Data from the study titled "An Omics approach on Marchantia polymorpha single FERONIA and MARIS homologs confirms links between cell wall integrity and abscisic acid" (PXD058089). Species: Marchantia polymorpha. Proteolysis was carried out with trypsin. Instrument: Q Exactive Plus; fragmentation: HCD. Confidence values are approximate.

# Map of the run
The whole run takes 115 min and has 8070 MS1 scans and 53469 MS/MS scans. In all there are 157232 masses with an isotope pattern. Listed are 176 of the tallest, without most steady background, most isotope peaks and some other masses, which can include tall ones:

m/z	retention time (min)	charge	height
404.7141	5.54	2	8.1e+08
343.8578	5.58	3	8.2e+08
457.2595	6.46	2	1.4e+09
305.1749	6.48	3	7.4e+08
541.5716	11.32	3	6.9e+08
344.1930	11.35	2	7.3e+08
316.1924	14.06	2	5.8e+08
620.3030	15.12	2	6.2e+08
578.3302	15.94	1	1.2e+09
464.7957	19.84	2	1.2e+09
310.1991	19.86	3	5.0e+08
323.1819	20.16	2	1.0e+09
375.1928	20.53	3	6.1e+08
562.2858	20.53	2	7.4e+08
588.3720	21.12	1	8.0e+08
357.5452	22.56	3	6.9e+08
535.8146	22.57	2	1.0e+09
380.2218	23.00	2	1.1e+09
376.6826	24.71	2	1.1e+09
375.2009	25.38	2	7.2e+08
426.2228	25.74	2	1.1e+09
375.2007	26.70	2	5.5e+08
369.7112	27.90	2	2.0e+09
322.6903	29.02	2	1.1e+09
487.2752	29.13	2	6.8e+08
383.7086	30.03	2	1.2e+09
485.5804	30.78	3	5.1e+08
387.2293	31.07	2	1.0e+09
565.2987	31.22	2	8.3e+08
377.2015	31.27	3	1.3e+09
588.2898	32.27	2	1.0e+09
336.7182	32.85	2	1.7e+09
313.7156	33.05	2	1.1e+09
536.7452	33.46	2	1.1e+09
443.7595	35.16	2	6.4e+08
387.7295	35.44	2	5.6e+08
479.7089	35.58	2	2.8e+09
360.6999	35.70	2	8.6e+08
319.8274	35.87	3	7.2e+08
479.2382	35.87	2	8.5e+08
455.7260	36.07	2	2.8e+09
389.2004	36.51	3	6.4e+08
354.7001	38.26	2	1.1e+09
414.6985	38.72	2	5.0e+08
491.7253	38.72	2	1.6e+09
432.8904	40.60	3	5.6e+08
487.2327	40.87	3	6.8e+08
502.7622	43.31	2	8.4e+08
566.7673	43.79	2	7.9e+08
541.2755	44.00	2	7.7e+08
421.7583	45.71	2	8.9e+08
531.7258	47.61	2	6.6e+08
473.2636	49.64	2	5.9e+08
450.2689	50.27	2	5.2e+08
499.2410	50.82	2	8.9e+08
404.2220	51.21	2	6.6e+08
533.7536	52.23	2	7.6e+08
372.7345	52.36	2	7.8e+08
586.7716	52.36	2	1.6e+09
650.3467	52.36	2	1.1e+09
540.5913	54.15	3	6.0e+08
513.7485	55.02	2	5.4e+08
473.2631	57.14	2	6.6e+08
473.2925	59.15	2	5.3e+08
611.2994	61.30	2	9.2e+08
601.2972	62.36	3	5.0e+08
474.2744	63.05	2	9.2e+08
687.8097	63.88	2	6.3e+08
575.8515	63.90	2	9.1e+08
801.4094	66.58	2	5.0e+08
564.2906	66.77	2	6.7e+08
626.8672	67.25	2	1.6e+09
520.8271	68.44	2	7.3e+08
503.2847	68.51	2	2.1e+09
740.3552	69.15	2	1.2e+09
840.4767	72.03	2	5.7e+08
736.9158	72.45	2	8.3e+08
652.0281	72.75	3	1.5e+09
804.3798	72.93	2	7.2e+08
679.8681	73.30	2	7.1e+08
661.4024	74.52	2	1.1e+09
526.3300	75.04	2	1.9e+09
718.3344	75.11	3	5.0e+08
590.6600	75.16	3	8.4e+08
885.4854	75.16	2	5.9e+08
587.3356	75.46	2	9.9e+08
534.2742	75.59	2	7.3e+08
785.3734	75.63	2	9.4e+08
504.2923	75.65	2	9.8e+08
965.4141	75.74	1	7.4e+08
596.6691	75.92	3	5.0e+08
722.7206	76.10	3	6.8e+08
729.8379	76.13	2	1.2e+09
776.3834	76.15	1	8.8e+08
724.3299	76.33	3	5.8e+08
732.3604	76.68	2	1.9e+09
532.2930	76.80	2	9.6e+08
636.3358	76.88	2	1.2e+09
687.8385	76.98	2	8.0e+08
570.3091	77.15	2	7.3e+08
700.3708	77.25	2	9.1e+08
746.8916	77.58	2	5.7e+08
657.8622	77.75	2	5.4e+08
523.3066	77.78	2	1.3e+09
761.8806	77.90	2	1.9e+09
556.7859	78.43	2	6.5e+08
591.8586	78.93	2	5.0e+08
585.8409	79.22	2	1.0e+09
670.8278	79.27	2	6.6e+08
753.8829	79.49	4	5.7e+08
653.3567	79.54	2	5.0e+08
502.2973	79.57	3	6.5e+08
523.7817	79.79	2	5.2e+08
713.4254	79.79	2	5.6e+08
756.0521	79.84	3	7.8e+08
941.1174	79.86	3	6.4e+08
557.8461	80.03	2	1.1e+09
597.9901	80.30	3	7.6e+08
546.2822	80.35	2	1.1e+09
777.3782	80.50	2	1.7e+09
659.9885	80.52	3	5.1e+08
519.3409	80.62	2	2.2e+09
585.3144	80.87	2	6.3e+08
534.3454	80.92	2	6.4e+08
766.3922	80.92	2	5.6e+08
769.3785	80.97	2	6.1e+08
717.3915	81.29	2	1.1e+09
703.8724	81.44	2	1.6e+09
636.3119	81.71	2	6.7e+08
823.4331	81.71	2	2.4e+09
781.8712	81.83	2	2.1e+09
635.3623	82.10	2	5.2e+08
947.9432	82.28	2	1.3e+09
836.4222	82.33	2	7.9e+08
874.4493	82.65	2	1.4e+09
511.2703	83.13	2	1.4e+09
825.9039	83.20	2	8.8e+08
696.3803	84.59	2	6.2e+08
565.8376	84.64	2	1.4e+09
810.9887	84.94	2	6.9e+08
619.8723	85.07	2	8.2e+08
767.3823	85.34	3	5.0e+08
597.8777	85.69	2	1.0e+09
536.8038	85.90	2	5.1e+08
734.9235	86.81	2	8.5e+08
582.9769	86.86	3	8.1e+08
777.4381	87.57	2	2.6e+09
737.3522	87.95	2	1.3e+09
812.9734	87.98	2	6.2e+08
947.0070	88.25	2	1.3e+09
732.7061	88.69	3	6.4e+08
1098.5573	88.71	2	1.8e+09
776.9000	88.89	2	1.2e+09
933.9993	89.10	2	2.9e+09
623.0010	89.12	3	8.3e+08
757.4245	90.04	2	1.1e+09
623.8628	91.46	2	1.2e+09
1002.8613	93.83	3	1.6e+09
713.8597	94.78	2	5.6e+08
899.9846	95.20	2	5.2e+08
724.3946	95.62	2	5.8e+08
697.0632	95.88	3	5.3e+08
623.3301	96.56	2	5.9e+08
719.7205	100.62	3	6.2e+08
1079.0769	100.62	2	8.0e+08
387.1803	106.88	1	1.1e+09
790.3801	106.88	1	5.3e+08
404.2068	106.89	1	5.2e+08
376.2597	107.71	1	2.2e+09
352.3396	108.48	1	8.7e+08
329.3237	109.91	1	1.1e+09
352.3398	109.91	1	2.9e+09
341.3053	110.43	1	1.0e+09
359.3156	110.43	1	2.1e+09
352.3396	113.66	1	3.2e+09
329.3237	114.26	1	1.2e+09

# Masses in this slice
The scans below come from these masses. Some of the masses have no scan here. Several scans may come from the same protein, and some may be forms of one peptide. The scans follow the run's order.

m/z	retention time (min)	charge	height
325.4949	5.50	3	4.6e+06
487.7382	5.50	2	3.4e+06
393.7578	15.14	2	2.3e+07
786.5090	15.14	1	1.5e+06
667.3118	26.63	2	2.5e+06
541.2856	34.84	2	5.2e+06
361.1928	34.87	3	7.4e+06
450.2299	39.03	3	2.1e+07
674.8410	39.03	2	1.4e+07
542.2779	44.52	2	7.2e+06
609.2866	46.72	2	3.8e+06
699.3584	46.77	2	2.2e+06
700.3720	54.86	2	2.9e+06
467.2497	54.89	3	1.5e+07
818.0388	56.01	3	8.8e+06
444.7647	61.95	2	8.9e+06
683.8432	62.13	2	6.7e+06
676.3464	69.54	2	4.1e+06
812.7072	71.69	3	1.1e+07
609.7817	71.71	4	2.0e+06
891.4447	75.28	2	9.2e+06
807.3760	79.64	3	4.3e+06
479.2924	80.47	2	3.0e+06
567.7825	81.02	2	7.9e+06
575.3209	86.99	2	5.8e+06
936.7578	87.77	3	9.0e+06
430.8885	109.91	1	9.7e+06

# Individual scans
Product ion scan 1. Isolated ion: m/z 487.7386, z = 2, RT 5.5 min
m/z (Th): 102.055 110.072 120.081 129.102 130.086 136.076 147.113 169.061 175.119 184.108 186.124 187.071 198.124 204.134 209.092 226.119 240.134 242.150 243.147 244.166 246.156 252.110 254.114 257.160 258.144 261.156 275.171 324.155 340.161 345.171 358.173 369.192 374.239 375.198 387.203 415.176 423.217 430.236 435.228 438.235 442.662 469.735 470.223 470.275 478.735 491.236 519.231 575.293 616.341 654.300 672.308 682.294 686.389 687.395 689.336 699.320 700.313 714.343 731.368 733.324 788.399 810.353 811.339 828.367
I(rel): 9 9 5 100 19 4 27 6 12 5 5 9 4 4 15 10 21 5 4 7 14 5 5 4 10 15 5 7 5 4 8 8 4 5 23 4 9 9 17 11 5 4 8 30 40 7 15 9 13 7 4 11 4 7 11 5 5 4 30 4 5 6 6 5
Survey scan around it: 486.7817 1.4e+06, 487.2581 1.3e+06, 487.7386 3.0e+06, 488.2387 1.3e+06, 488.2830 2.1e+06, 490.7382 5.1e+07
Putative peptide: EGVNHYQK
Estimated confidence: 99%
Protein: Uncharacterized protein (AXG93_4101s1140, A0A176VC38)
Fragment matches: 102.055 = a1 | 110.072 = Imm-H | 129.102 = y1-18 | 130.086 = y1-17 | 136.076 = Imm-Y | 147.113 = y1 | 169.061 = b2-18 | 187.071 = b2 | 257.160 = y2-18 | 258.144 = a3 | 275.171 = y2 | 345.171 = y5^2+ | 415.176 = int(NHY) | 423.217 = y7^2+ | 438.235 = y3 | 478.735 = precursor-18^2+ | 519.231 = b5-18 | 575.293 = y4 | 672.308 = y5-17 | 682.294 = b6-18 | 689.336 = y5 | 788.399 = y6 | 810.353 = b7-18 | 811.339 = b7-17 | 828.367 = b7

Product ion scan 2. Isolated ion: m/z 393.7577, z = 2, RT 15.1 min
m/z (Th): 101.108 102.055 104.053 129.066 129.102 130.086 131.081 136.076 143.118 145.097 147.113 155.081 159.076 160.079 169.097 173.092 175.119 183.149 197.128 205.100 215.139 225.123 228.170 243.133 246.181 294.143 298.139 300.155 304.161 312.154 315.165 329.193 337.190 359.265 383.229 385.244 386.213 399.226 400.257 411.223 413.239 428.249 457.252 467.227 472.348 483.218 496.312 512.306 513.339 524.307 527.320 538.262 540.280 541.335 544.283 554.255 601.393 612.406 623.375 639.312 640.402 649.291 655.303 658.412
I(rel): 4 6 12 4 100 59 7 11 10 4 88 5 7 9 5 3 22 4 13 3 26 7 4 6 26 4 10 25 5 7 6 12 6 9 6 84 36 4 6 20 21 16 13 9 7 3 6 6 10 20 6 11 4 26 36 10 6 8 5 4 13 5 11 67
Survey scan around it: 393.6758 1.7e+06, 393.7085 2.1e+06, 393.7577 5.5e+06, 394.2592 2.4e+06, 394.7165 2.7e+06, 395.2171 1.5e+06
Putative peptide: KGEILVK
Estimated confidence: 99%
Protein: Enoyl reductase (ER) domain-containing protein (Mp_1g20380, A0AAF6AS94)
Fragment matches: 101.108 = a1 | 102.055 = Imm-E | 129.102 = y1-18 | 130.086 = y1-17 | 147.113 = y1 | 169.097 = b2-17 | 215.139 = int(EI-28) | 225.123 = int(EI-18) | 228.170 = y2-18 | 243.133 = int(EI) | 246.181 = y2 | 298.139 = b3-17 | 300.155 = int(GEI) | 315.165 = b3 | 359.265 = y3 | 385.244 = precursor-17^2+ | 400.257 = a4 | 411.223 = b4-17 | 413.239 = int(GEIL) | 428.249 = b4 | 472.348 = y4 | 513.339 = a5 | 524.307 = b5-17 | 541.335 = b5 | 601.393 = y5 | 612.406 = a6 | 623.375 = b6-17 | 640.402 = b6 | 658.412 = y6

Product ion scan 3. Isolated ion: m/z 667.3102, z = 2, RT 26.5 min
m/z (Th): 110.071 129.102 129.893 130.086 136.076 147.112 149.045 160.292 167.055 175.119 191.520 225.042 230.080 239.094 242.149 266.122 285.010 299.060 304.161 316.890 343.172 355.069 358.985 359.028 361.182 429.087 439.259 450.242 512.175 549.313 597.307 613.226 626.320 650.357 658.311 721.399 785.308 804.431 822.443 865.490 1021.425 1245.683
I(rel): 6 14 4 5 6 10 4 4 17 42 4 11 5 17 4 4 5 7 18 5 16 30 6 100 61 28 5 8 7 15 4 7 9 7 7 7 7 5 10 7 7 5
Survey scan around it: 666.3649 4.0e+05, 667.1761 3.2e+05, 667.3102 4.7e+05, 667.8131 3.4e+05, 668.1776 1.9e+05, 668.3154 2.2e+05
Putative peptide: IAGAHVTATC(+47.98)GER
Estimated confidence: 90%
Protein: Enoyl reductase (ER) domain-containing protein (Mp_1g20380, A0AAF6AS94)
Fragment matches: 110.071 = Imm-H | 175.119 = y1 | 242.149 = b3 | 266.122 = int(GAH) | 304.161 = y2 | 343.172 = y3-18 | 361.182 = y3 | 450.242 = b5 | 512.175 = y4 | 549.313 = b6 | 613.226 = y5 | 650.357 = b7 | 658.311 = precursor-18^2+ | 721.399 = b8 | 785.308 = y7 | 804.431 = b9-18 | 822.443 = b9 | 1021.425 = y9

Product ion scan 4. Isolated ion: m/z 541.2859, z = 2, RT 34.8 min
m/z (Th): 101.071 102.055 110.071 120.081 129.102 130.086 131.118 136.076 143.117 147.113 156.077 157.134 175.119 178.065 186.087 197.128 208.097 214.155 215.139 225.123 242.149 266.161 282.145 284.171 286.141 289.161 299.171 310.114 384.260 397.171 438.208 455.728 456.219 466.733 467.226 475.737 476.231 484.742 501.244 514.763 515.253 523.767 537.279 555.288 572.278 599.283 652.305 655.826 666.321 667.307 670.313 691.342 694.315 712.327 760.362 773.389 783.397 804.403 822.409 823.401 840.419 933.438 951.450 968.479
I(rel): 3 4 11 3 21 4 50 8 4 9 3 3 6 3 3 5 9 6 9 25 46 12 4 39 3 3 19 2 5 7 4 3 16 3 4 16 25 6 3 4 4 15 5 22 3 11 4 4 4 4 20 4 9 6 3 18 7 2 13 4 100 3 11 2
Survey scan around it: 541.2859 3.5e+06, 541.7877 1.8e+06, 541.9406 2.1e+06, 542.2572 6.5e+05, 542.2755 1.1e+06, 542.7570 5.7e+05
Putative peptide: LQGLDVGDHK
Estimated confidence: 99%
Protein: Probable acetate kinase (AXG93_4537s1030, A0A176VRW3)
Fragment matches: 101.071 = Imm-Q | 110.071 = Imm-H | 129.102 = y1-18 | 130.086 = y1-17 | 147.113 = y1 | 186.087 = int(QG) | 214.155 = a2 | 225.123 = b2-17 | 242.149 = b2 | 266.161 = y2-18 | 282.145 = b3-17 | 284.171 = y2 | 286.141 = int(GLD) | 299.171 = b3 | 310.114 = int(GDH) | 438.208 = y4-18 | 456.219 = y4 | 475.737 = y9-18^2+ | 476.231 = y9-17^2+ | 484.742 = y9^2+ | 537.279 = y5-18 | 555.288 = y5 | 652.305 = y6-18 | 670.313 = y6 | 783.397 = y7 | 822.409 = y8-18 | 840.419 = y8 | 951.450 = y9-17 | 968.479 = y9

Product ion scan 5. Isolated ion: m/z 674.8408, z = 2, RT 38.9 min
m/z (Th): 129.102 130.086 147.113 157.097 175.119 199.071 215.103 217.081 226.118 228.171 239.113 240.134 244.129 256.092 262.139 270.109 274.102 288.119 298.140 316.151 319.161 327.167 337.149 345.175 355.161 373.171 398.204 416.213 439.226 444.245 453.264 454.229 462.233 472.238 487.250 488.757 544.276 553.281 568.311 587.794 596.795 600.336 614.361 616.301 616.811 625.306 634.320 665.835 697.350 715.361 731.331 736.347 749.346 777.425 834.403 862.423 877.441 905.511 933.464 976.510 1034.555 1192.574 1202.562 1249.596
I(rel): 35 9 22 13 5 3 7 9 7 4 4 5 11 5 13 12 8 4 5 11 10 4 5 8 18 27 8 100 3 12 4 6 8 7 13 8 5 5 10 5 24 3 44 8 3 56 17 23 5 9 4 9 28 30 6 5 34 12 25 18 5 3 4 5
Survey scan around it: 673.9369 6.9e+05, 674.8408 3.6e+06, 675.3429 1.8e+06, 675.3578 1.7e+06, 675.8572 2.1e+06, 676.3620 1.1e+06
Putative peptide: VGSEVKDFAPGDK
Estimated confidence: 99%
Protein: Enoyl reductase (ER) domain-containing protein (Mp_1g20380, A0AAF6AS94)
Fragment matches: 129.102 = a2 | 130.086 = y1-17 | 147.113 = y1 | 157.097 = b2 | 199.071 = int(SE-18) | 217.081 = int(SE) | 226.118 = b3-18 | 228.171 = int(VK) | 244.129 = b3 | 256.092 = int(GSE-18) | 262.139 = y2 | 270.109 = int(PGD) | 274.102 = int(GSE) | 319.161 = y3 | 345.175 = a4 | 355.161 = b4-18 | 373.171 = b4 | 398.204 = y4-18 | 416.213 = y4 | 439.226 = y8^2+ | 444.245 = a5 | 454.229 = b5-18 | 462.233 = int(KDFA) | 472.238 = b5 | 487.250 = y5 | 488.757 = y9^2+ | 544.276 = b11^2+ | 553.281 = y10^2+ | 587.794 = y11-18^2+ | 596.795 = y11^2+ | 600.336 = b6 | 625.306 = y12^2+ | 634.320 = y6 | 665.835 = precursor-18^2+ | 697.350 = b7-18 | 715.361 = b7 | 731.331 = y7-18 | 749.346 = y7 | 862.423 = b8 | 877.441 = y8 | 933.464 = b9 | 976.510 = y9 | 1192.574 = y11 | 1202.562 = b12 | 1249.596 = y12
Likely interfering peptide: VDTEKYPAIASR, 2+, precursor 675.36. Ions: 175.119 = y1 | 215.103 = b2 | 316.151 = b3 | 614.361 = y6 | 736.347 = b6 | 777.425 = y7 | 1034.555 = y9

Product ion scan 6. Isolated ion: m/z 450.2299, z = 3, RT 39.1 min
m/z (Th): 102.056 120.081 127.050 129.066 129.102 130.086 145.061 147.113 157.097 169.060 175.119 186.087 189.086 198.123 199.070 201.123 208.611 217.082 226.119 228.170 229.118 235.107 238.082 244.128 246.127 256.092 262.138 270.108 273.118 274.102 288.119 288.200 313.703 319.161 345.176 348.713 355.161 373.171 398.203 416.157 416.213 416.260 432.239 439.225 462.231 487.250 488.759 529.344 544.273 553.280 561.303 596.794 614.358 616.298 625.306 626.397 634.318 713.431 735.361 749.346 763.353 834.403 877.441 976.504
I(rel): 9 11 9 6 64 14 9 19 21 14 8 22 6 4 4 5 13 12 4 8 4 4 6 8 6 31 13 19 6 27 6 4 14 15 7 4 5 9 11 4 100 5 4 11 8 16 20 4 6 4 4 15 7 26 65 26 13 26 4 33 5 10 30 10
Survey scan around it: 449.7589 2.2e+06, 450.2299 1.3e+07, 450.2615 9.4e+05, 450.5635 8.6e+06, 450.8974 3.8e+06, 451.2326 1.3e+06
The same neutral mass as scan 5, at another charge and at about the same time. Recurring here: that scan's y7, y8, y8^2+, y9, y9^2+, y10^2+, y11^2+ and y12^2+.
Putative peptide: VGSEVKDFAPGDK
Estimated confidence: 99%
Protein: Enoyl reductase (ER) domain-containing protein (Mp_1g20380, A0AAF6AS94)
Fragment matches: 102.056 = Imm-E | 120.081 = Imm-F | 127.050 = int(GS-18) | 129.102 = a2 | 130.086 = y1-17 | 145.061 = int(GS) | 147.113 = y1 | 157.097 = b2 | 189.086 = int(SE-28) | 199.070 = int(SE-18) | 201.123 = int(EV-28) | 208.611 = y4^2+ | 217.082 = int(SE) | 226.119 = b3-18 | 228.170 = int(VK) | 229.118 = int(EV) | 244.128 = b3 | 256.092 = int(GSE-18) | 262.138 = y2 | 270.108 = int(PGD) | 274.102 = int(GSE) | 319.161 = y3 | 345.176 = a4 | 355.161 = b4-18 | 373.171 = b4 | 398.203 = y4-18 | 416.213 = y4 | 439.225 = y8^2+ | 462.231 = int(KDFA) | 487.250 = y5 | 488.759 = y9^2+ | 544.273 = b11^2+ | 553.280 = y10^2+ | 596.794 = y11^2+ | 625.306 = y12^2+ | 634.318 = y6 | 749.346 = y7 | 877.441 = y8 | 976.504 = y9
Likely interfering peptide: GQSPLQIR, 2+, precursor 449.76. Ions: 175.119 = y1 | 186.087 = b2 | 273.118 = b3 | 288.200 = y2 | 416.260 = y3 | 529.344 = y4 | 626.397 = y5 | 713.431 = y6

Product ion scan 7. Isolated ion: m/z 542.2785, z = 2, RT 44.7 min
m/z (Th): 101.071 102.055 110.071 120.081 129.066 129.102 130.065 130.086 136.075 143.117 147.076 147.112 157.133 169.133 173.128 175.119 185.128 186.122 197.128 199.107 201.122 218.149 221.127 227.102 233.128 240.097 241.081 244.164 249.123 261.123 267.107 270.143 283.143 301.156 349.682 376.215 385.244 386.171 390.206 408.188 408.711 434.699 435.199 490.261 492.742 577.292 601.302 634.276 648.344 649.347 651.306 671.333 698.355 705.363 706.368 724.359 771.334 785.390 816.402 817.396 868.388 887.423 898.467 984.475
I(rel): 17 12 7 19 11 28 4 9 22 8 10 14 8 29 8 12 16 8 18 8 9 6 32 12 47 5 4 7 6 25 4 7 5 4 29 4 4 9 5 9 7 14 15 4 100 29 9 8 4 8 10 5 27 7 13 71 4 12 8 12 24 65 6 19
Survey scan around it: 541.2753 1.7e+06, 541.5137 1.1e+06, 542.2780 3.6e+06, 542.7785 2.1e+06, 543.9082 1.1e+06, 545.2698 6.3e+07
Putative peptide: VPYFSNSAAK
Estimated confidence: 99%
Protein: Uncharacterized protein (AXG93_3856s1070, A0A176VVZ2)
Fragment matches: 120.081 = Imm-F | 129.102 = y1-18 | 130.086 = y1-17 | 136.075 = Imm-Y | 147.112 = y1 | 169.133 = a2 | 197.128 = b2 | 201.122 = y2-17 | 218.149 = y2 | 233.128 = int(PY-28) | 261.123 = int(PY) | 376.215 = y4 | 408.188 = int(PYF) | 490.261 = y5 | 492.742 = y9^2+ | 577.292 = y6 | 724.359 = y7 | 887.423 = y8 | 984.475 = y9

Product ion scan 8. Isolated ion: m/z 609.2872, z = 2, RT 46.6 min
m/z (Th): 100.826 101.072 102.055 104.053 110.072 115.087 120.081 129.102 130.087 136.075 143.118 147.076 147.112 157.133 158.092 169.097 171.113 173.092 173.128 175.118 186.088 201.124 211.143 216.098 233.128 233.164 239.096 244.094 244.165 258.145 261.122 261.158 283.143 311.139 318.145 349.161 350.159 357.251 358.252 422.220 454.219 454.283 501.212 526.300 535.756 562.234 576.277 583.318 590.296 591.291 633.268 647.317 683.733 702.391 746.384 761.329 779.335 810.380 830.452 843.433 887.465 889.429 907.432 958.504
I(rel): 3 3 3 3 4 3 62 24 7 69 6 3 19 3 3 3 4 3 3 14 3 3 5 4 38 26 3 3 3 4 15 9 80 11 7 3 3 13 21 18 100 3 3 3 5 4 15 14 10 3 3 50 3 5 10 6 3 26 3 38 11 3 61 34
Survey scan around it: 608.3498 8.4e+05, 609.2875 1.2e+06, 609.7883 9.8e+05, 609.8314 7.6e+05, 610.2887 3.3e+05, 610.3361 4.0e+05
Putative peptide: FYPYGPM(+15.99)AQK
Estimated confidence: 99%
Protein: Uncharacterized protein (AXG93_3856s1070, A0A176VVZ2)
Fragment matches: 101.072 = Imm-Q | 104.053 = Imm-M | 120.081 = Imm-F | 129.102 = y1-18 | 130.087 = y1-17 | 136.075 = Imm-Y | 147.112 = y1 | 233.128 = int(YP-28) | 258.145 = y2-17 | 261.122 = int(YP) | 283.143 = a2 | 311.139 = b2 | 318.145 = int(PYG) | 422.220 = y8-64^2+ | 454.219 = y8^2+ | 526.300 = y5-64 | 535.756 = y9^2+ | 562.234 = int(PYGPM(+15.99)) | 583.318 = y6-64 | 590.296 = y5 | 633.268 = int(PYGPM(+15.99)A) | 647.317 = y6 | 810.380 = y7 | 843.433 = y8-64 | 907.432 = y8
Likely interfering peptide: FIAGGATQNAIR, 2+, precursor 609.83. Ions: 175.118 = y1 | 261.158 = b2 | 702.391 = y6 | 746.384 = b8 | 830.452 = y8 | 887.465 = y9 | 958.504 = y10

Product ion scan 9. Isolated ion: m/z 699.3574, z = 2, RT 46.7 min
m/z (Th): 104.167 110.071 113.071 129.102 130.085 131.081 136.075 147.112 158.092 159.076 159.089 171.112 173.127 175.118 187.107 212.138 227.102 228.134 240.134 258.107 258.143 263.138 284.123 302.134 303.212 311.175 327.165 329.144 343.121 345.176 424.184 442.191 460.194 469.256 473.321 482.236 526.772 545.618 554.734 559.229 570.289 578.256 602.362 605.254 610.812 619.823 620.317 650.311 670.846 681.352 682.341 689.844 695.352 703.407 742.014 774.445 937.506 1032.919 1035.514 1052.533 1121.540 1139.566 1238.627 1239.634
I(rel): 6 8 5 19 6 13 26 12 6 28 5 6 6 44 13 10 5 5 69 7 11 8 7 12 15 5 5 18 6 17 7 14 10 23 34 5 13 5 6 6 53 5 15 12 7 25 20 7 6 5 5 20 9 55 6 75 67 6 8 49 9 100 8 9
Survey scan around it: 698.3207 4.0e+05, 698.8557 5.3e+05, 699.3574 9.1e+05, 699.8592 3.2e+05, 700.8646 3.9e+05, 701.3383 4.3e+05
Putative peptide: GTVSDYATEGLKR selected as M+1
Estimated confidence: 99%
Protein: Uncharacterized protein (AXG93_3856s1070, A0A176VVZ2)
Fragment matches: 131.081 = a2 | 136.075 = Imm-Y | 158.092 = y1-17 | 159.076 = b2 | 171.112 = int(GL) | 175.118 = y1 | 187.107 = int(VS) | 240.134 = b3-18 | 258.143 = b3 | 284.123 = int(VSD-18) | 302.134 = int(VSD) | 303.212 = y2 | 327.165 = b4-18 | 345.176 = b4 | 442.191 = b5-18 | 469.256 = y8^2+ | 473.321 = y4 | 526.772 = y9^2+ | 570.289 = y10^2+ | 602.362 = y5 | 605.254 = b6-18 | 610.812 = y11-18^2+ | 619.823 = y11^2+ | 689.844 = precursor-18^2+ | 703.407 = y6 | 774.445 = y7 | 937.506 = y8 | 1035.514 = y9-17 | 1052.533 = y9 | 1121.540 = y10-18 | 1139.566 = y10 | 1238.627 = y11 | 1239.634 = y11 iso1

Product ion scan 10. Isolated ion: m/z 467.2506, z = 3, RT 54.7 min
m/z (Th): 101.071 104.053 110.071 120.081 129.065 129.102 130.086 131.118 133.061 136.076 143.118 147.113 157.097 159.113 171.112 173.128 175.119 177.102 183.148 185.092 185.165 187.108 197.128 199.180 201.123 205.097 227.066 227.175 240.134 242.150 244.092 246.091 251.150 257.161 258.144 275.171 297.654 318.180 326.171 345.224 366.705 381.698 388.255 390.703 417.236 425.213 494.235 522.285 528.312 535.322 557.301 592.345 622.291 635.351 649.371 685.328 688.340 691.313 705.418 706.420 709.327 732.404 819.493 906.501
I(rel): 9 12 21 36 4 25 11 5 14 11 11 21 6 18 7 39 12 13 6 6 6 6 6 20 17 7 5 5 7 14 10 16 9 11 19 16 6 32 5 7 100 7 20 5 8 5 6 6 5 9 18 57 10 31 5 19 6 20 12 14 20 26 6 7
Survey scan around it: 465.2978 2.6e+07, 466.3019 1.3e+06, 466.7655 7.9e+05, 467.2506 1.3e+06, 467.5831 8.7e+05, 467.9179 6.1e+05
Putative peptide: DQLHGASVGFIQK
Estimated confidence: 99%
Protein: Uncharacterized protein (AXG93_3856s1070, A0A176VVZ2)
Fragment matches: 101.071 = Imm-Q | 110.071 = Imm-H | 120.081 = Imm-F | 129.102 = y1-18 | 130.086 = y1-17 | 147.113 = y1 | 227.066 = b2-17 | 244.092 = b2 | 257.161 = y2-18 | 258.144 = y2-17 | 275.171 = y2 | 318.180 = int(GFI) | 388.255 = y3 | 494.235 = b4 | 522.285 = y10^2+ | 535.322 = y4 | 592.345 = y5 | 622.291 = b6 | 691.313 = b7-18 | 709.327 = b7 | 906.501 = y9

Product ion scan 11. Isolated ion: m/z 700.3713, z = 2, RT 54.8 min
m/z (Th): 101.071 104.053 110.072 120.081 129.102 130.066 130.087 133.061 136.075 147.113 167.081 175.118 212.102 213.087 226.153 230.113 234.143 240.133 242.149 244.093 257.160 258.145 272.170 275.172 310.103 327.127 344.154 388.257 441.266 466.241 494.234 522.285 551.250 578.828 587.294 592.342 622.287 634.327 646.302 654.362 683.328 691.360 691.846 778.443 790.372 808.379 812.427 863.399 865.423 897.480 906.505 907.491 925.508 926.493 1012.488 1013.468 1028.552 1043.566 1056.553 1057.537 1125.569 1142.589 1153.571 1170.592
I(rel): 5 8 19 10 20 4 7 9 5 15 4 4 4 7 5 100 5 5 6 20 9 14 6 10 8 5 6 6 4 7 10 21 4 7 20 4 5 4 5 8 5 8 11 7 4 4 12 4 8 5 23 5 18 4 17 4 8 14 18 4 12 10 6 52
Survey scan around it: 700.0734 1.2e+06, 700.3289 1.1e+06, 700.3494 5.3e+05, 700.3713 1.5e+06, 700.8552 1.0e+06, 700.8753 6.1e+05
Same neutral mass as scan 10, at another charge and at about the same time. Recurring here: scan 10's b4, b6, y1, y2, y3, y5, y9 and y10^2+.
Putative peptide: DQLHGASVGFIQK
Estimated confidence: 99%
Protein: Uncharacterized protein (AXG93_3856s1070, A0A176VVZ2)
Fragment matches: 101.071 = Imm-Q | 110.072 = Imm-H | 120.081 = Imm-F | 129.102 = y1-18 | 130.087 = y1-17 | 147.113 = y1 | 244.093 = b2 | 257.160 = y2-18 | 258.145 = y2-17 | 275.172 = y2 | 388.257 = y3 | 466.241 = a4 | 494.234 = b4 | 522.285 = y10^2+ | 551.250 = b5 | 578.828 = y11^2+ | 592.342 = y5 | 622.287 = b6 | 691.360 = precursor-18^2+ | 691.846 = precursor-17^2+ | 778.443 = y7 | 790.372 = b8-18 | 808.379 = b8 | 865.423 = b9 | 906.505 = y9 | 1012.488 = b10 | 1043.566 = y10 | 1125.569 = b11

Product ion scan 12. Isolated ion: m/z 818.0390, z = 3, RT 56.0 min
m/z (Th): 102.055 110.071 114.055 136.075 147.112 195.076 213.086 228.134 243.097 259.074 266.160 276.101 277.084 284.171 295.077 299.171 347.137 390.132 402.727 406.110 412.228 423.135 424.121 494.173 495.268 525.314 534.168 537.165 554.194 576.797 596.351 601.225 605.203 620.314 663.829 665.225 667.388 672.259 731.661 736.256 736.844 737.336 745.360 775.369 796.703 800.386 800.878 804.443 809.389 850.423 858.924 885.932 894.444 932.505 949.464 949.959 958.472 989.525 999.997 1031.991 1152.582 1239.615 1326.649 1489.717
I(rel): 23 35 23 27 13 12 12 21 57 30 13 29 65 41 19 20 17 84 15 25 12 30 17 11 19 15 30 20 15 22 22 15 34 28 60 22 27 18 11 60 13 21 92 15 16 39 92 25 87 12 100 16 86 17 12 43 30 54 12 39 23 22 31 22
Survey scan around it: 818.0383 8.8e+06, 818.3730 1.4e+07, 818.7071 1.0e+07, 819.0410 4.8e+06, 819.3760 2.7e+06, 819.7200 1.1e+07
Putative peptide: (+42.01)-AEM(+15.99)M(+15.99)QAVQYSSYGGAHAALQHK
Estimated confidence: 99%
Protein: Enoyl reductase (ER) domain-containing protein (Mp_1g20380, A0AAF6AS94)
Fragment matches: 102.055 = Imm-E | 110.071 = Imm-H | 114.055 = b1 | 136.075 = Imm-Y | 147.112 = y1 | 228.134 = int(VQ) | 243.097 = b2 | 259.074 = int(EM(+15.99)-18) | 266.160 = y2-18 | 276.101 = int(M(+15.99)Q) | 277.084 = int(EM(+15.99)) | 284.171 = y2 | 295.077 = int(M(+15.99)M(+15.99)) | 299.171 = int(QAV) | 347.137 = int(M(+15.99)QA) | 390.132 = b3 | 402.727 = y7^2+ | 406.110 = int(EM(+15.99)M(+15.99)-18) | 412.228 = y3 | 423.135 = int(M(+15.99)M(+15.99)Q) | 424.121 = int(EM(+15.99)M(+15.99)) | 494.173 = int(M(+15.99)M(+15.99)QA) | 495.268 = y10^2+ | 525.314 = y4 | 537.165 = b4 | 576.797 = y11^2+ | 596.351 = y5 | 601.225 = b5-64 | 620.314 = y12^2+ | 663.829 = y13^2+ | 665.225 = b5 | 667.388 = y6 | 736.256 = b6 | 736.844 = y14-17^2+ | 737.336 = y20^3+ | 745.360 = y14^2+ | 796.703 = precursor-64^3+ | 800.386 = y15-18^2+ | 800.878 = y15-17^2+ | 804.443 = y7 | 809.389 = y15^2+ | 858.924 = y16^2+ | 885.932 = y17-17^2+ | 894.444 = y17^2+ | 932.505 = y9 | 949.464 = y18-18^2+ | 949.959 = y18-17^2+ | 958.472 = y18^2+ | 989.525 = y10 | 999.997 = y19-64^2+ | 1031.991 = y19^2+ | 1152.582 = y11 | 1239.615 = y12 | 1326.649 = y13 | 1489.717 = y14

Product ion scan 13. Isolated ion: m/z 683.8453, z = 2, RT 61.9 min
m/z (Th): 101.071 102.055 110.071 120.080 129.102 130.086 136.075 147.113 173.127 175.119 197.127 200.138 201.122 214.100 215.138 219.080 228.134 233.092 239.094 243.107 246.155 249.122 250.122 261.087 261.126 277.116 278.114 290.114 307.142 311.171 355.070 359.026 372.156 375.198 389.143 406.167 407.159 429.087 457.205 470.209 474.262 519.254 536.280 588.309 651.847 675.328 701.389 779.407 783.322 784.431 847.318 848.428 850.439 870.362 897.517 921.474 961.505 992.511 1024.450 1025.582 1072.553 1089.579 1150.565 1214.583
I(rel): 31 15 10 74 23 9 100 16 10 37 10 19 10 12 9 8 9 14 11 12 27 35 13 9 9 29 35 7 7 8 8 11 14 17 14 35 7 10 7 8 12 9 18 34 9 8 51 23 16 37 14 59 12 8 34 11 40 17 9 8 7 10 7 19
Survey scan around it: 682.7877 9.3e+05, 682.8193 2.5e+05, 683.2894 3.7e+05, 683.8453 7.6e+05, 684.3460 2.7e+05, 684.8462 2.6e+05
Putative peptide: YNQLM(+15.99)LNVEAR
Estimated confidence: 99%
Protein: Enoyl reductase (ER) domain-containing protein (Mp_1g20380, A0AAF6AS94)
Fragment matches: 101.071 = Imm-Q | 102.055 = Imm-E | 136.075 = Imm-Y | 175.119 = y1 | 200.138 = int(LN-28) | 228.134 = int(LN) | 243.107 = int(NQ) | 246.155 = y2 | 250.122 = a2 | 261.087 = b2-17 | 261.126 = int(LM(+15.99)) | 278.114 = b2 | 375.198 = y3 | 389.143 = b3-17 | 406.167 = b3 | 474.262 = y4 | 519.254 = b4 | 536.280 = y9-18^2+ | 588.309 = y5 | 675.328 = precursor-17^2+ | 701.389 = y6 | 784.431 = y7-64 | 848.428 = y7 | 897.517 = y8-64 | 961.505 = y8 | 1072.553 = y9-17 | 1089.579 = y9

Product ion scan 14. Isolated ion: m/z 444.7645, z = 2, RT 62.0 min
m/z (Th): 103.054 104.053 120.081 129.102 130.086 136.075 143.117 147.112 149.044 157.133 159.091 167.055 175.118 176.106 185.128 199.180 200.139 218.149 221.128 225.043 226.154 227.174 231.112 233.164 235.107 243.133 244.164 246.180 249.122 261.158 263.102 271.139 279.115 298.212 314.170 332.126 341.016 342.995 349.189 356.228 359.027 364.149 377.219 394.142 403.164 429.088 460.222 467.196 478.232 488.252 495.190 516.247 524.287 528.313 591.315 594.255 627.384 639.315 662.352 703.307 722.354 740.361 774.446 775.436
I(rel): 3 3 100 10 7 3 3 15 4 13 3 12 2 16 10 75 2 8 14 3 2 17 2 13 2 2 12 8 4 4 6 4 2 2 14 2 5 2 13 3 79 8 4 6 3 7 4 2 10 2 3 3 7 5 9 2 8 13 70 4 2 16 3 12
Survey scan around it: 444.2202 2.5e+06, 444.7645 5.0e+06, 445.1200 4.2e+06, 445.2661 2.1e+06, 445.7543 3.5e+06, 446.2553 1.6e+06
Putative peptide: LIAIEMAK
Estimated confidence: 99%
Protein: Uncharacterized protein (AXG93_4101s1140, A0A176VC38)
Fragment matches: 104.053 = Imm-M | 129.102 = y1-18 | 130.086 = y1-17 | 147.112 = y1 | 199.180 = a2 | 200.139 = y2-18 | 218.149 = y2 | 227.174 = b2 | 298.212 = b3 | 314.170 = int(AIE) | 332.126 = int(EMA) | 349.189 = y3 | 460.222 = y4-18 | 478.232 = y4 | 591.315 = y5 | 662.352 = y6 | 775.436 = y7
Likely interfering peptide: FTDFMVK, 2+, precursor 444.22. Ions: 246.180 = y2 | 249.122 = b2 | 364.149 = b3 | 377.219 = y3 | 524.287 = y4 | 639.315 = y5 | 740.361 = y6

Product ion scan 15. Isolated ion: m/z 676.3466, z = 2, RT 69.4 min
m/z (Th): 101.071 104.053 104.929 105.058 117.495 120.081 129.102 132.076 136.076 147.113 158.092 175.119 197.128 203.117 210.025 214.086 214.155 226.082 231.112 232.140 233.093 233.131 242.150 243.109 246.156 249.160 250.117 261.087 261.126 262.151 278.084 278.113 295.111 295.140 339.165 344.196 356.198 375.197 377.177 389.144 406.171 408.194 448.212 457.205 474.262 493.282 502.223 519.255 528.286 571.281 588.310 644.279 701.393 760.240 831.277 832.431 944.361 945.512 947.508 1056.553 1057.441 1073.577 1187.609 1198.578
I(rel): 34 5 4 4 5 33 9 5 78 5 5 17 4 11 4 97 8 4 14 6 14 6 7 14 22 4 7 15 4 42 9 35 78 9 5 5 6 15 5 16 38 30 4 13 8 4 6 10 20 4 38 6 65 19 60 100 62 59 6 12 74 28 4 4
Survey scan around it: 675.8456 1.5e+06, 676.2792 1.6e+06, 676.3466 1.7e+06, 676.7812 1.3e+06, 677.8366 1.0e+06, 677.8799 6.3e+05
Putative peptide: YNQLMLNVEAR selected as M+1
Estimated confidence: 99%
Protein: Enoyl reductase (ER) domain-containing protein (Mp_1g20380, A0AAF6AS94)
Fragment matches: 101.071 = Imm-Q | 104.053 = Imm-M | 136.076 = Imm-Y | 158.092 = y1-17 | 175.119 = y1 | 214.155 = int(QL-28) | 242.150 = int(QL) | 243.109 = int(NQ) | 246.156 = y2 | 250.117 = a2 | 261.087 = b2-17 | 278.113 = b2 | 375.197 = y3 | 389.144 = b3-17 | 406.171 = b3 | 474.262 = y4 | 502.223 = b4-17 | 519.255 = b4 | 528.286 = y9-18^2+ | 571.281 = y5-17 | 588.310 = y5 | 701.393 = y6 | 832.431 = y7 | 945.512 = y8 | 1056.553 = y9-17 | 1073.577 = y9 | 1187.609 = y10

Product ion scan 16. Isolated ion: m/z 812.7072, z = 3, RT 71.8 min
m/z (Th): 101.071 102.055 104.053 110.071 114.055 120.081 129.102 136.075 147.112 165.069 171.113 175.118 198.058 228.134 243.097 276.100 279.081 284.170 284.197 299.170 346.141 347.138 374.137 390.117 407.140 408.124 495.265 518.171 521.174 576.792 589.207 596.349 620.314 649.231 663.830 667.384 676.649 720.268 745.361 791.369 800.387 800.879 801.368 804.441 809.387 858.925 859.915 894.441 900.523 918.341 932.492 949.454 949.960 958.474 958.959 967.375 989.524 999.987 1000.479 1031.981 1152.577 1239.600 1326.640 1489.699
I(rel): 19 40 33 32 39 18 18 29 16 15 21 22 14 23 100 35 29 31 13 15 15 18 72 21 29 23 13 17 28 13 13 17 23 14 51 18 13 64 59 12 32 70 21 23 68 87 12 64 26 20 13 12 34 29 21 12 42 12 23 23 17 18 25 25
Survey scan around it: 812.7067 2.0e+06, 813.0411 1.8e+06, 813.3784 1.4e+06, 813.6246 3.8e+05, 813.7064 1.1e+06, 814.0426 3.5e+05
Compared with scan 12, the neutral mass is about 16.00 Da lighter. Recurring here: scan 12's y13^2+, y14, y14^2+, y15^2+, y16^2+, y17^2+, y18^2+ and y19^2+. Moved by the same mass: that scan's b3 to 374.137, b4 to 521.174, b5 to 649.231, b6 to 720.268.
Putative peptide: (+42.01)-AEMM(+15.99)QAVQYSSYGGAHAALQHK
Estimated confidence: 99%
Protein: Enoyl reductase (ER) domain-containing protein (Mp_1g20380, A0AAF6AS94)
Fragment matches: 101.071 = Imm-Q | 102.055 = Imm-E | 104.053 = Imm-M | 110.071 = Imm-H | 114.055 = b1 | 129.102 = y1-18 | 136.075 = Imm-Y | 147.112 = y1 | 171.113 = int(AV) | 228.134 = int(VQ) | 243.097 = b2 | 276.100 = int(M(+15.99)Q) | 279.081 = int(MM(+15.99)) | 284.170 = y2 | 299.170 = int(QAV) | 346.141 = a3 | 347.138 = int(M(+15.99)QA) | 374.137 = b3 | 390.117 = int(EMM(+15.99)-18) | 407.140 = int(MM(+15.99)Q) | 408.124 = int(EMM(+15.99)) | 495.265 = y10^2+ | 521.174 = b4 | 576.792 = y11^2+ | 596.349 = y5 | 620.314 = y12^2+ | 649.231 = b5 | 663.830 = y13^2+ | 667.384 = y6 | 720.268 = b6 | 745.361 = y14^2+ | 791.369 = precursor-64^3+ | 800.387 = y15-18^2+ | 800.879 = y15-17^2+ | 804.441 = y7 | 809.387 = y15^2+ | 858.925 = y16^2+ | 894.441 = y17^2+ | 932.492 = y9 | 949.454 = y18-18^2+ | 949.960 = y18-17^2+ | 958.474 = y18^2+ | 989.524 = y10 | 999.987 = y19-64^2+ | 1031.981 = y19^2+ | 1152.577 = y11 | 1239.600 = y12 | 1326.640 = y13 | 1489.699 = y14

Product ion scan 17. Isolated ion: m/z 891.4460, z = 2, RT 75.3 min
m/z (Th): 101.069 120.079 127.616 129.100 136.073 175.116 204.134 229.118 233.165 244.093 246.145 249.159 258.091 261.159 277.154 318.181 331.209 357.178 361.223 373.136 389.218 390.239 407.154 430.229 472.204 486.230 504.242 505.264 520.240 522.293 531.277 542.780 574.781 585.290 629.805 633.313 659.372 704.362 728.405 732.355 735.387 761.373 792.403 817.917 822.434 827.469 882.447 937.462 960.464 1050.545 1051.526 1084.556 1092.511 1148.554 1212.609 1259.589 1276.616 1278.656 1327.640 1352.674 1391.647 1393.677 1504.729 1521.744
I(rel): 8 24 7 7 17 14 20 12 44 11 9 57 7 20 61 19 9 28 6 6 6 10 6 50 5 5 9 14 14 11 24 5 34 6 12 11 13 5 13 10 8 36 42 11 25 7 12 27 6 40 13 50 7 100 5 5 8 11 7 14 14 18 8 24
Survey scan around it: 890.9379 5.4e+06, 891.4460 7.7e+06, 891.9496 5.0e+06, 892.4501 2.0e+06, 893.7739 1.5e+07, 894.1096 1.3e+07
Putative peptide: FLGADEVLDYKTPEGK
Estimated confidence: 90%
Protein: Enoyl reductase (ER) domain-containing protein (Mp_1g20380, A0AAF6AS94)
Fragment matches: 120.079 = Imm-F | 136.073 = Imm-Y | 204.134 = y2 | 229.118 = int(EV) | 233.165 = a2 | 244.093 = int(GAD) | 261.159 = b2 | 318.181 = b3 | 357.178 = int(LGAD) | 361.223 = a4 | 373.136 = int(GADE) | 389.218 = b4 | 430.229 = y4 | 486.230 = b5-18 | 504.242 = b5 | 531.277 = y5 | 659.372 = y6 | 704.362 = a7 | 732.355 = b7 | 761.373 = y14^2+ | 817.917 = y15^2+ | 822.434 = y7 | 882.447 = precursor-18^2+ | 937.462 = y8 | 960.464 = b9 | 1050.545 = y9 | 1278.656 = y11 | 1352.674 = b12 | 1393.677 = y12 | 1521.744 = y14

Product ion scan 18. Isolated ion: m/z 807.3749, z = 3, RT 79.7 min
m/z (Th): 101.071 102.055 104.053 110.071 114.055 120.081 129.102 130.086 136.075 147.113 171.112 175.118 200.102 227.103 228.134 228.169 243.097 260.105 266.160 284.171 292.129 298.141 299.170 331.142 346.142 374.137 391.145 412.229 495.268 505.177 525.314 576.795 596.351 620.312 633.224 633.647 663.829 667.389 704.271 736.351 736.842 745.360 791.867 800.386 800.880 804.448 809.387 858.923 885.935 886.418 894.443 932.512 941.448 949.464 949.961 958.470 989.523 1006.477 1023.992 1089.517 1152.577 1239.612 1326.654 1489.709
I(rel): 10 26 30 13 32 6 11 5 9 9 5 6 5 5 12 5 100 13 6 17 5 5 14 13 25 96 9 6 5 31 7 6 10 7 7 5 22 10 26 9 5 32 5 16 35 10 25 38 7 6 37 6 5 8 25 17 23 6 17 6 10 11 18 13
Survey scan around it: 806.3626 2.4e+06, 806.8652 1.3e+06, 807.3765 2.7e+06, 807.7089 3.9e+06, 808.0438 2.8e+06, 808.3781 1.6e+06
Compared with scan 16, the neutral mass is about 16.00 Da lighter. Shared peaks include that scan's y13, y13^2+, y14, y14^2+, y15^2+, y16^2+, y17^2+ and y18^2+. Moved by the same mass, divided by the ion's charge: that scan's b4 to 505.177, b6 to 704.271, y19^2+ to 1023.992.
Putative peptide: (+42.01)-AEMMQAVQYSSYGGAHAALQHK
Estimated confidence: 99%
Protein: Enoyl reductase (ER) domain-containing protein (Mp_1g20380, A0AAF6AS94)
Fragment matches: 101.071 = Imm-Q | 102.055 = Imm-E | 104.053 = Imm-M | 110.071 = Imm-H | 114.055 = b1 | 129.102 = y1-18 | 130.086 = y1-17 | 136.075 = Imm-Y | 147.113 = y1 | 171.112 = int(AV) | 200.102 = int(QA) | 228.134 = int(VQ) | 243.097 = b2 | 260.105 = int(MQ) | 266.160 = y2-18 | 284.171 = y2 | 292.129 = int(QY) | 299.170 = int(QAV) | 331.142 = int(MQA) | 346.142 = a3 | 374.137 = b3 | 391.145 = int(MMQ) | 412.229 = y3 | 495.268 = y10^2+ | 505.177 = b4 | 525.314 = y4 | 576.795 = y11^2+ | 596.351 = y5 | 620.312 = y12^2+ | 663.829 = y13^2+ | 667.389 = y6 | 704.271 = b6 | 736.351 = y14-18^2+ | 736.842 = y14-17^2+ | 745.360 = y14^2+ | 800.386 = y15-18^2+ | 800.880 = y15-17^2+ | 804.448 = y7 | 809.387 = y15^2+ | 858.923 = y16^2+ | 885.935 = y17-17^2+ | 894.443 = y17^2+ | 932.512 = y9 | 949.464 = y18-18^2+ | 949.961 = y18-17^2+ | 958.470 = y18^2+ | 989.523 = y10 | 1023.992 = y19^2+ | 1089.517 = y20^2+ | 1152.577 = y11 | 1239.612 = y12 | 1326.654 = y13 | 1489.709 = y14

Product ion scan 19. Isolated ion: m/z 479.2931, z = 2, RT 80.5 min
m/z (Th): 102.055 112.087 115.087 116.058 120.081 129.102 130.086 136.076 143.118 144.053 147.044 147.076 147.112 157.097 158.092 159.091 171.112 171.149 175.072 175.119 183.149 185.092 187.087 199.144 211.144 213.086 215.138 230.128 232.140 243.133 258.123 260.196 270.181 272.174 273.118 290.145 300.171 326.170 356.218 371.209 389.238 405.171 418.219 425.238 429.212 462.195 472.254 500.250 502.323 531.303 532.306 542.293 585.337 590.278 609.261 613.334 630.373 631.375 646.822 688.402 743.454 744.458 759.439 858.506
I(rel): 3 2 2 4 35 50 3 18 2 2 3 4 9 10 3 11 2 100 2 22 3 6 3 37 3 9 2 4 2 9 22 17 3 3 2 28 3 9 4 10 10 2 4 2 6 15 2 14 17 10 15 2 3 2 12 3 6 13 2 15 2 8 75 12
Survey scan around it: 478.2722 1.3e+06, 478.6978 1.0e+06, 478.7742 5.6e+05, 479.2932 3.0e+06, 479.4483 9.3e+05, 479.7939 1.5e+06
Putative peptide: VVAWLELK
Estimated confidence: 99%
Protein: Enoyl reductase (ER) domain-containing protein (Mp_1g20380, A0AAF6AS94)
Fragment matches: 102.055 = Imm-E | 129.102 = y1-18 | 130.086 = y1-17 | 143.118 = int(VA-28) | 147.112 = y1 | 159.091 = Imm-W | 171.112 = int(VA) | 171.149 = a2 | 199.144 = b2 | 215.138 = int(LE-28) | 230.128 = int(AW-28) | 243.133 = int(LE) | 258.123 = int(AW) | 260.196 = y2 | 270.181 = b3 | 272.174 = int(WL-28) | 300.171 = int(WL) | 356.218 = int(LEL) | 371.209 = int(AWL) | 389.238 = y3 | 429.212 = int(WLE) | 500.250 = int(AWLE) | 502.323 = y4 | 542.293 = int(WLEL) | 688.402 = y5 | 759.439 = y6 | 858.506 = y7

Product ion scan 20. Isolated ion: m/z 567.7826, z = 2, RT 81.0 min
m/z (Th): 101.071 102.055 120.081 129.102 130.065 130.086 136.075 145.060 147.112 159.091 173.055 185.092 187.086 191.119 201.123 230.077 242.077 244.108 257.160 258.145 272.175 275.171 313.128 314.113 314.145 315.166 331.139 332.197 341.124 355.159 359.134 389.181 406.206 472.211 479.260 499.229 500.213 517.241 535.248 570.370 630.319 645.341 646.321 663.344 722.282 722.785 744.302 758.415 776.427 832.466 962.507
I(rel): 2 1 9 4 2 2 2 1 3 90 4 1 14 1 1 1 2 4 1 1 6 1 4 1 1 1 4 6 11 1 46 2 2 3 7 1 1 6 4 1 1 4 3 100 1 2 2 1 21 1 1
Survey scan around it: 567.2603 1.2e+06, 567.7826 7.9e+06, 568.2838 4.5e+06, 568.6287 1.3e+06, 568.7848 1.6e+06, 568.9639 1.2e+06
Putative peptide: DGWIPSFGQK
Estimated confidence: 99%
Protein: Uncharacterized protein (AXG93_3856s1070, A0A176VVZ2)
Fragment matches: 101.071 = Imm-Q | 120.081 = Imm-F | 129.102 = y1-18 | 130.086 = y1-17 | 145.060 = a2 | 147.112 = y1 | 159.091 = Imm-W | 173.055 = b2 | 185.092 = int(PS) | 244.108 = int(GW) | 257.160 = y2-18 | 258.145 = y2-17 | 275.171 = y2 | 315.166 = y3-17 | 331.139 = a3 | 341.124 = b3-18 | 359.134 = b3 | 389.181 = int(PSFG) | 479.260 = y4 | 517.241 = int(PSFGQ) | 646.321 = y6-17 | 663.344 = y6 | 758.415 = y7-18 | 776.427 = y7 | 962.507 = y8

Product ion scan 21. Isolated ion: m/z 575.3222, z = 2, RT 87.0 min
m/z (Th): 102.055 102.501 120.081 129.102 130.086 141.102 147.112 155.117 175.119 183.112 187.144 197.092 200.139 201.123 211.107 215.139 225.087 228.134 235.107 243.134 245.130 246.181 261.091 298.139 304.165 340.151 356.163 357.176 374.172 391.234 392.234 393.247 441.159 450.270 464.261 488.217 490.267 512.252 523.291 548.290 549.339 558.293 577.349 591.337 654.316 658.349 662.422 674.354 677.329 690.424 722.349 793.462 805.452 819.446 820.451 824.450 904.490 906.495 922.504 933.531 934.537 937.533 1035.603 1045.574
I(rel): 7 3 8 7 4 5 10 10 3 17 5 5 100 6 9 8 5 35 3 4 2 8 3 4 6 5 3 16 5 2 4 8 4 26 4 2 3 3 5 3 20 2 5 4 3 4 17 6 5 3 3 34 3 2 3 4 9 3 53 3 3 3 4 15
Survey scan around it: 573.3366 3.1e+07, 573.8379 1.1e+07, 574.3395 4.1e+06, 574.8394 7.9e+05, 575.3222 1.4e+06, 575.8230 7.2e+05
Putative peptide: NLEMLVGFVK
Estimated confidence: 99%
Protein: Enoyl reductase (ER) domain-containing protein (Mp_1g20380, A0AAF6AS94)
Fragment matches: 102.055 = Imm-E | 120.081 = Imm-F | 129.102 = y1-18 | 130.086 = y1-17 | 147.112 = y1 | 200.139 = a2 | 211.107 = b2-17 | 215.139 = int(LE-28) | 228.134 = b2 | 243.134 = int(LE) | 245.130 = int(ML) | 246.181 = y2 | 261.091 = int(EM) | 304.165 = int(VGF) | 340.151 = b3-17 | 356.163 = int(LEM-18) | 357.176 = b3 | 374.172 = int(LEM) | 393.247 = y3 | 450.270 = y4 | 488.217 = b4 | 549.339 = y5 | 662.422 = y6 | 793.462 = y7 | 904.490 = y8-18 | 922.504 = y8

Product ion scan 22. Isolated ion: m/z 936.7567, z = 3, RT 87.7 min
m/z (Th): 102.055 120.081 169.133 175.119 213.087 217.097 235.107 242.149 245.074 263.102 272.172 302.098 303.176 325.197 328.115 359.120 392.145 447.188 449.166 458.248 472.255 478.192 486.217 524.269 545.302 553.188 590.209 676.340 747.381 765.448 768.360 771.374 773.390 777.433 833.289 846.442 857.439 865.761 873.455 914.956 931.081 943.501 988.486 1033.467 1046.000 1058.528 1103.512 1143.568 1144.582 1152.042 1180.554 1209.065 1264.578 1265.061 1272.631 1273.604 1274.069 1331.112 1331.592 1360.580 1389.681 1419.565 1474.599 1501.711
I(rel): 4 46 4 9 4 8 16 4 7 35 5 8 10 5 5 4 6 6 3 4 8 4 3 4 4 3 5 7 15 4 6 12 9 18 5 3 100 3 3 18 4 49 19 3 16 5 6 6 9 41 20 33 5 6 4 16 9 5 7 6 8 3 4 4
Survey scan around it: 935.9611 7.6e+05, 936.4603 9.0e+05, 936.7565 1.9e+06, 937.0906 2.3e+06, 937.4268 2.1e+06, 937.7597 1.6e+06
Putative peptide: FDEGGPDDFDPARPYADPVAMLEQR
Estimated confidence: 99%
Protein: Uncharacterized protein (AXG93_4101s1140, A0A176VC38)
Fragment matches: 102.055 = Imm-E | 120.081 = Imm-F | 175.119 = y1 | 213.087 = int(PD) | 235.107 = a2 | 245.074 = int(DE) | 263.102 = b2 | 302.098 = int(DEG) | 303.176 = y2 | 325.197 = int(PAR) | 328.115 = int(PDD) | 359.120 = int(DEGG) | 392.145 = b3 | 447.188 = int(PYAD) | 449.166 = b4 | 472.255 = y8^2+ | 545.302 = y4 | 590.209 = int(PDDFD) | 676.340 = y5 | 747.381 = y6 | 773.390 = y13^2+ | 833.289 = b8 | 846.442 = y7 | 857.439 = y15^2+ | 914.956 = y16^2+ | 931.081 = precursor-17^3+ | 943.501 = y8 | 988.486 = y17^2+ | 1046.000 = y18^2+ | 1058.528 = y9 | 1103.512 = y19^2+ | 1152.042 = y20^2+ | 1180.554 = y21^2+ | 1209.065 = y22^2+ | 1264.578 = y23-18^2+ | 1265.061 = y23-17^2+ | 1389.681 = y12 | 1419.565 = b13

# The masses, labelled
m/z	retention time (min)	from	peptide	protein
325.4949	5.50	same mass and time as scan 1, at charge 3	EGVNHYQK	Uncharacterized protein (A0A176VC38)
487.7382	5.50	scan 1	EGVNHYQK	Uncharacterized protein (A0A176VC38)
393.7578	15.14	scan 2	KGEILVK	Enoyl reductase (ER) domain-containing protein (A0AAF6AS94)
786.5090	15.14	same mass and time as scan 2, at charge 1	KGEILVK	Enoyl reductase (ER) domain-containing protein (A0AAF6AS94)
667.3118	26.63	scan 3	IAGAHVTATC(+47.98)GER	Enoyl reductase (ER) domain-containing protein (A0AAF6AS94)
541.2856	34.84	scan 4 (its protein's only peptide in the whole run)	LQGLDVGDHK	Probable acetate kinase (A0A176VRW3) (rests on one peptide)
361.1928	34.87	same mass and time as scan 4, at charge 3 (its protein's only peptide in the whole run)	LQGLDVGDHK	Probable acetate kinase (A0A176VRW3) (rests on one peptide)
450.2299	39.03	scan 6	VGSEVKDFAPGDK	Enoyl reductase (ER) domain-containing protein (A0AAF6AS94)
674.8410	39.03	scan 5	VGSEVKDFAPGDK	Enoyl reductase (ER) domain-containing protein (A0AAF6AS94)
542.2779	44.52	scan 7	VPYFSNSAAK	Uncharacterized protein (A0A176VVZ2)
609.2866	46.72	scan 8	FYPYGPM(+15.99)AQK	Uncharacterized protein (A0A176VVZ2)
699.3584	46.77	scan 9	GTVSDYATEGLKR selected as M+1	Uncharacterized protein (A0A176VVZ2)
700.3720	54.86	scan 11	DQLHGASVGFIQK	Uncharacterized protein (A0A176VVZ2)
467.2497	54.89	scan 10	DQLHGASVGFIQK	Uncharacterized protein (A0A176VVZ2)
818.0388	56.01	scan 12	(+42.01)-AEM(+15.99)M(+15.99)QAVQYSSYGGAHAALQHK	Enoyl reductase (ER) domain-containing protein (A0AAF6AS94)
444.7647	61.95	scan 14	LIAIEMAK	Uncharacterized protein (A0A176VC38)
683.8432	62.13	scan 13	YNQLM(+15.99)LNVEAR	Enoyl reductase (ER) domain-containing protein (A0AAF6AS94)
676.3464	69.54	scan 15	YNQLMLNVEAR selected as M+1	Enoyl reductase (ER) domain-containing protein (A0AAF6AS94)
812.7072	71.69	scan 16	(+42.01)-AEMM(+15.99)QAVQYSSYGGAHAALQHK	Enoyl reductase (ER) domain-containing protein (A0AAF6AS94)
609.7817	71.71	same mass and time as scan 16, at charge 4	(+42.01)-AEMM(+15.99)QAVQYSSYGGAHAALQHK	Enoyl reductase (ER) domain-containing protein (A0AAF6AS94)
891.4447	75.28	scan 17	FLGADEVLDYKTPEGK	Enoyl reductase (ER) domain-containing protein (A0AAF6AS94)
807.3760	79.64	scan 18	(+42.01)-AEMMQAVQYSSYGGAHAALQHK	Enoyl reductase (ER) domain-containing protein (A0AAF6AS94)
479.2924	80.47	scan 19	VVAWLELK	Enoyl reductase (ER) domain-containing protein (A0AAF6AS94)
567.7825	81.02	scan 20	DGWIPSFGQK	Uncharacterized protein (A0A176VVZ2)
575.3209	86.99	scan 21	NLEMLVGFVK	Enoyl reductase (ER) domain-containing protein (A0AAF6AS94)
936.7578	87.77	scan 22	FDEGGPDDFDPARPYADPVAMLEQR	Uncharacterized protein (A0A176VC38)
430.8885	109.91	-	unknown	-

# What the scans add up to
- Scans 1, 14 and 22: 3 peptides of Uncharacterized protein (AXG93_4101s1140, A0A176VC38). These scans cover residues 8-32, 40-47 and 60-67 of its 140 residues.
- Scans 2, 3, 5, 6, 12, 13, 15, 16, 17, 18, 19 and 21: 8 peptides of Enoyl reductase (ER) domain-containing protein (Mp_1g20380, A0AAF6AS94). These scans cover residues 2-23, 32-38, 79-99, 175-187, 194-209 and 270-290 of its 330 residues.
- Scans 7, 8, 9, 10, 11 and 20: 5 peptides of Uncharacterized protein (AXG93_3856s1070, A0A176VVZ2). These scans cover residues 25-34, 62-71, 104-116, 122-134 and 146-155 of its 198 residues.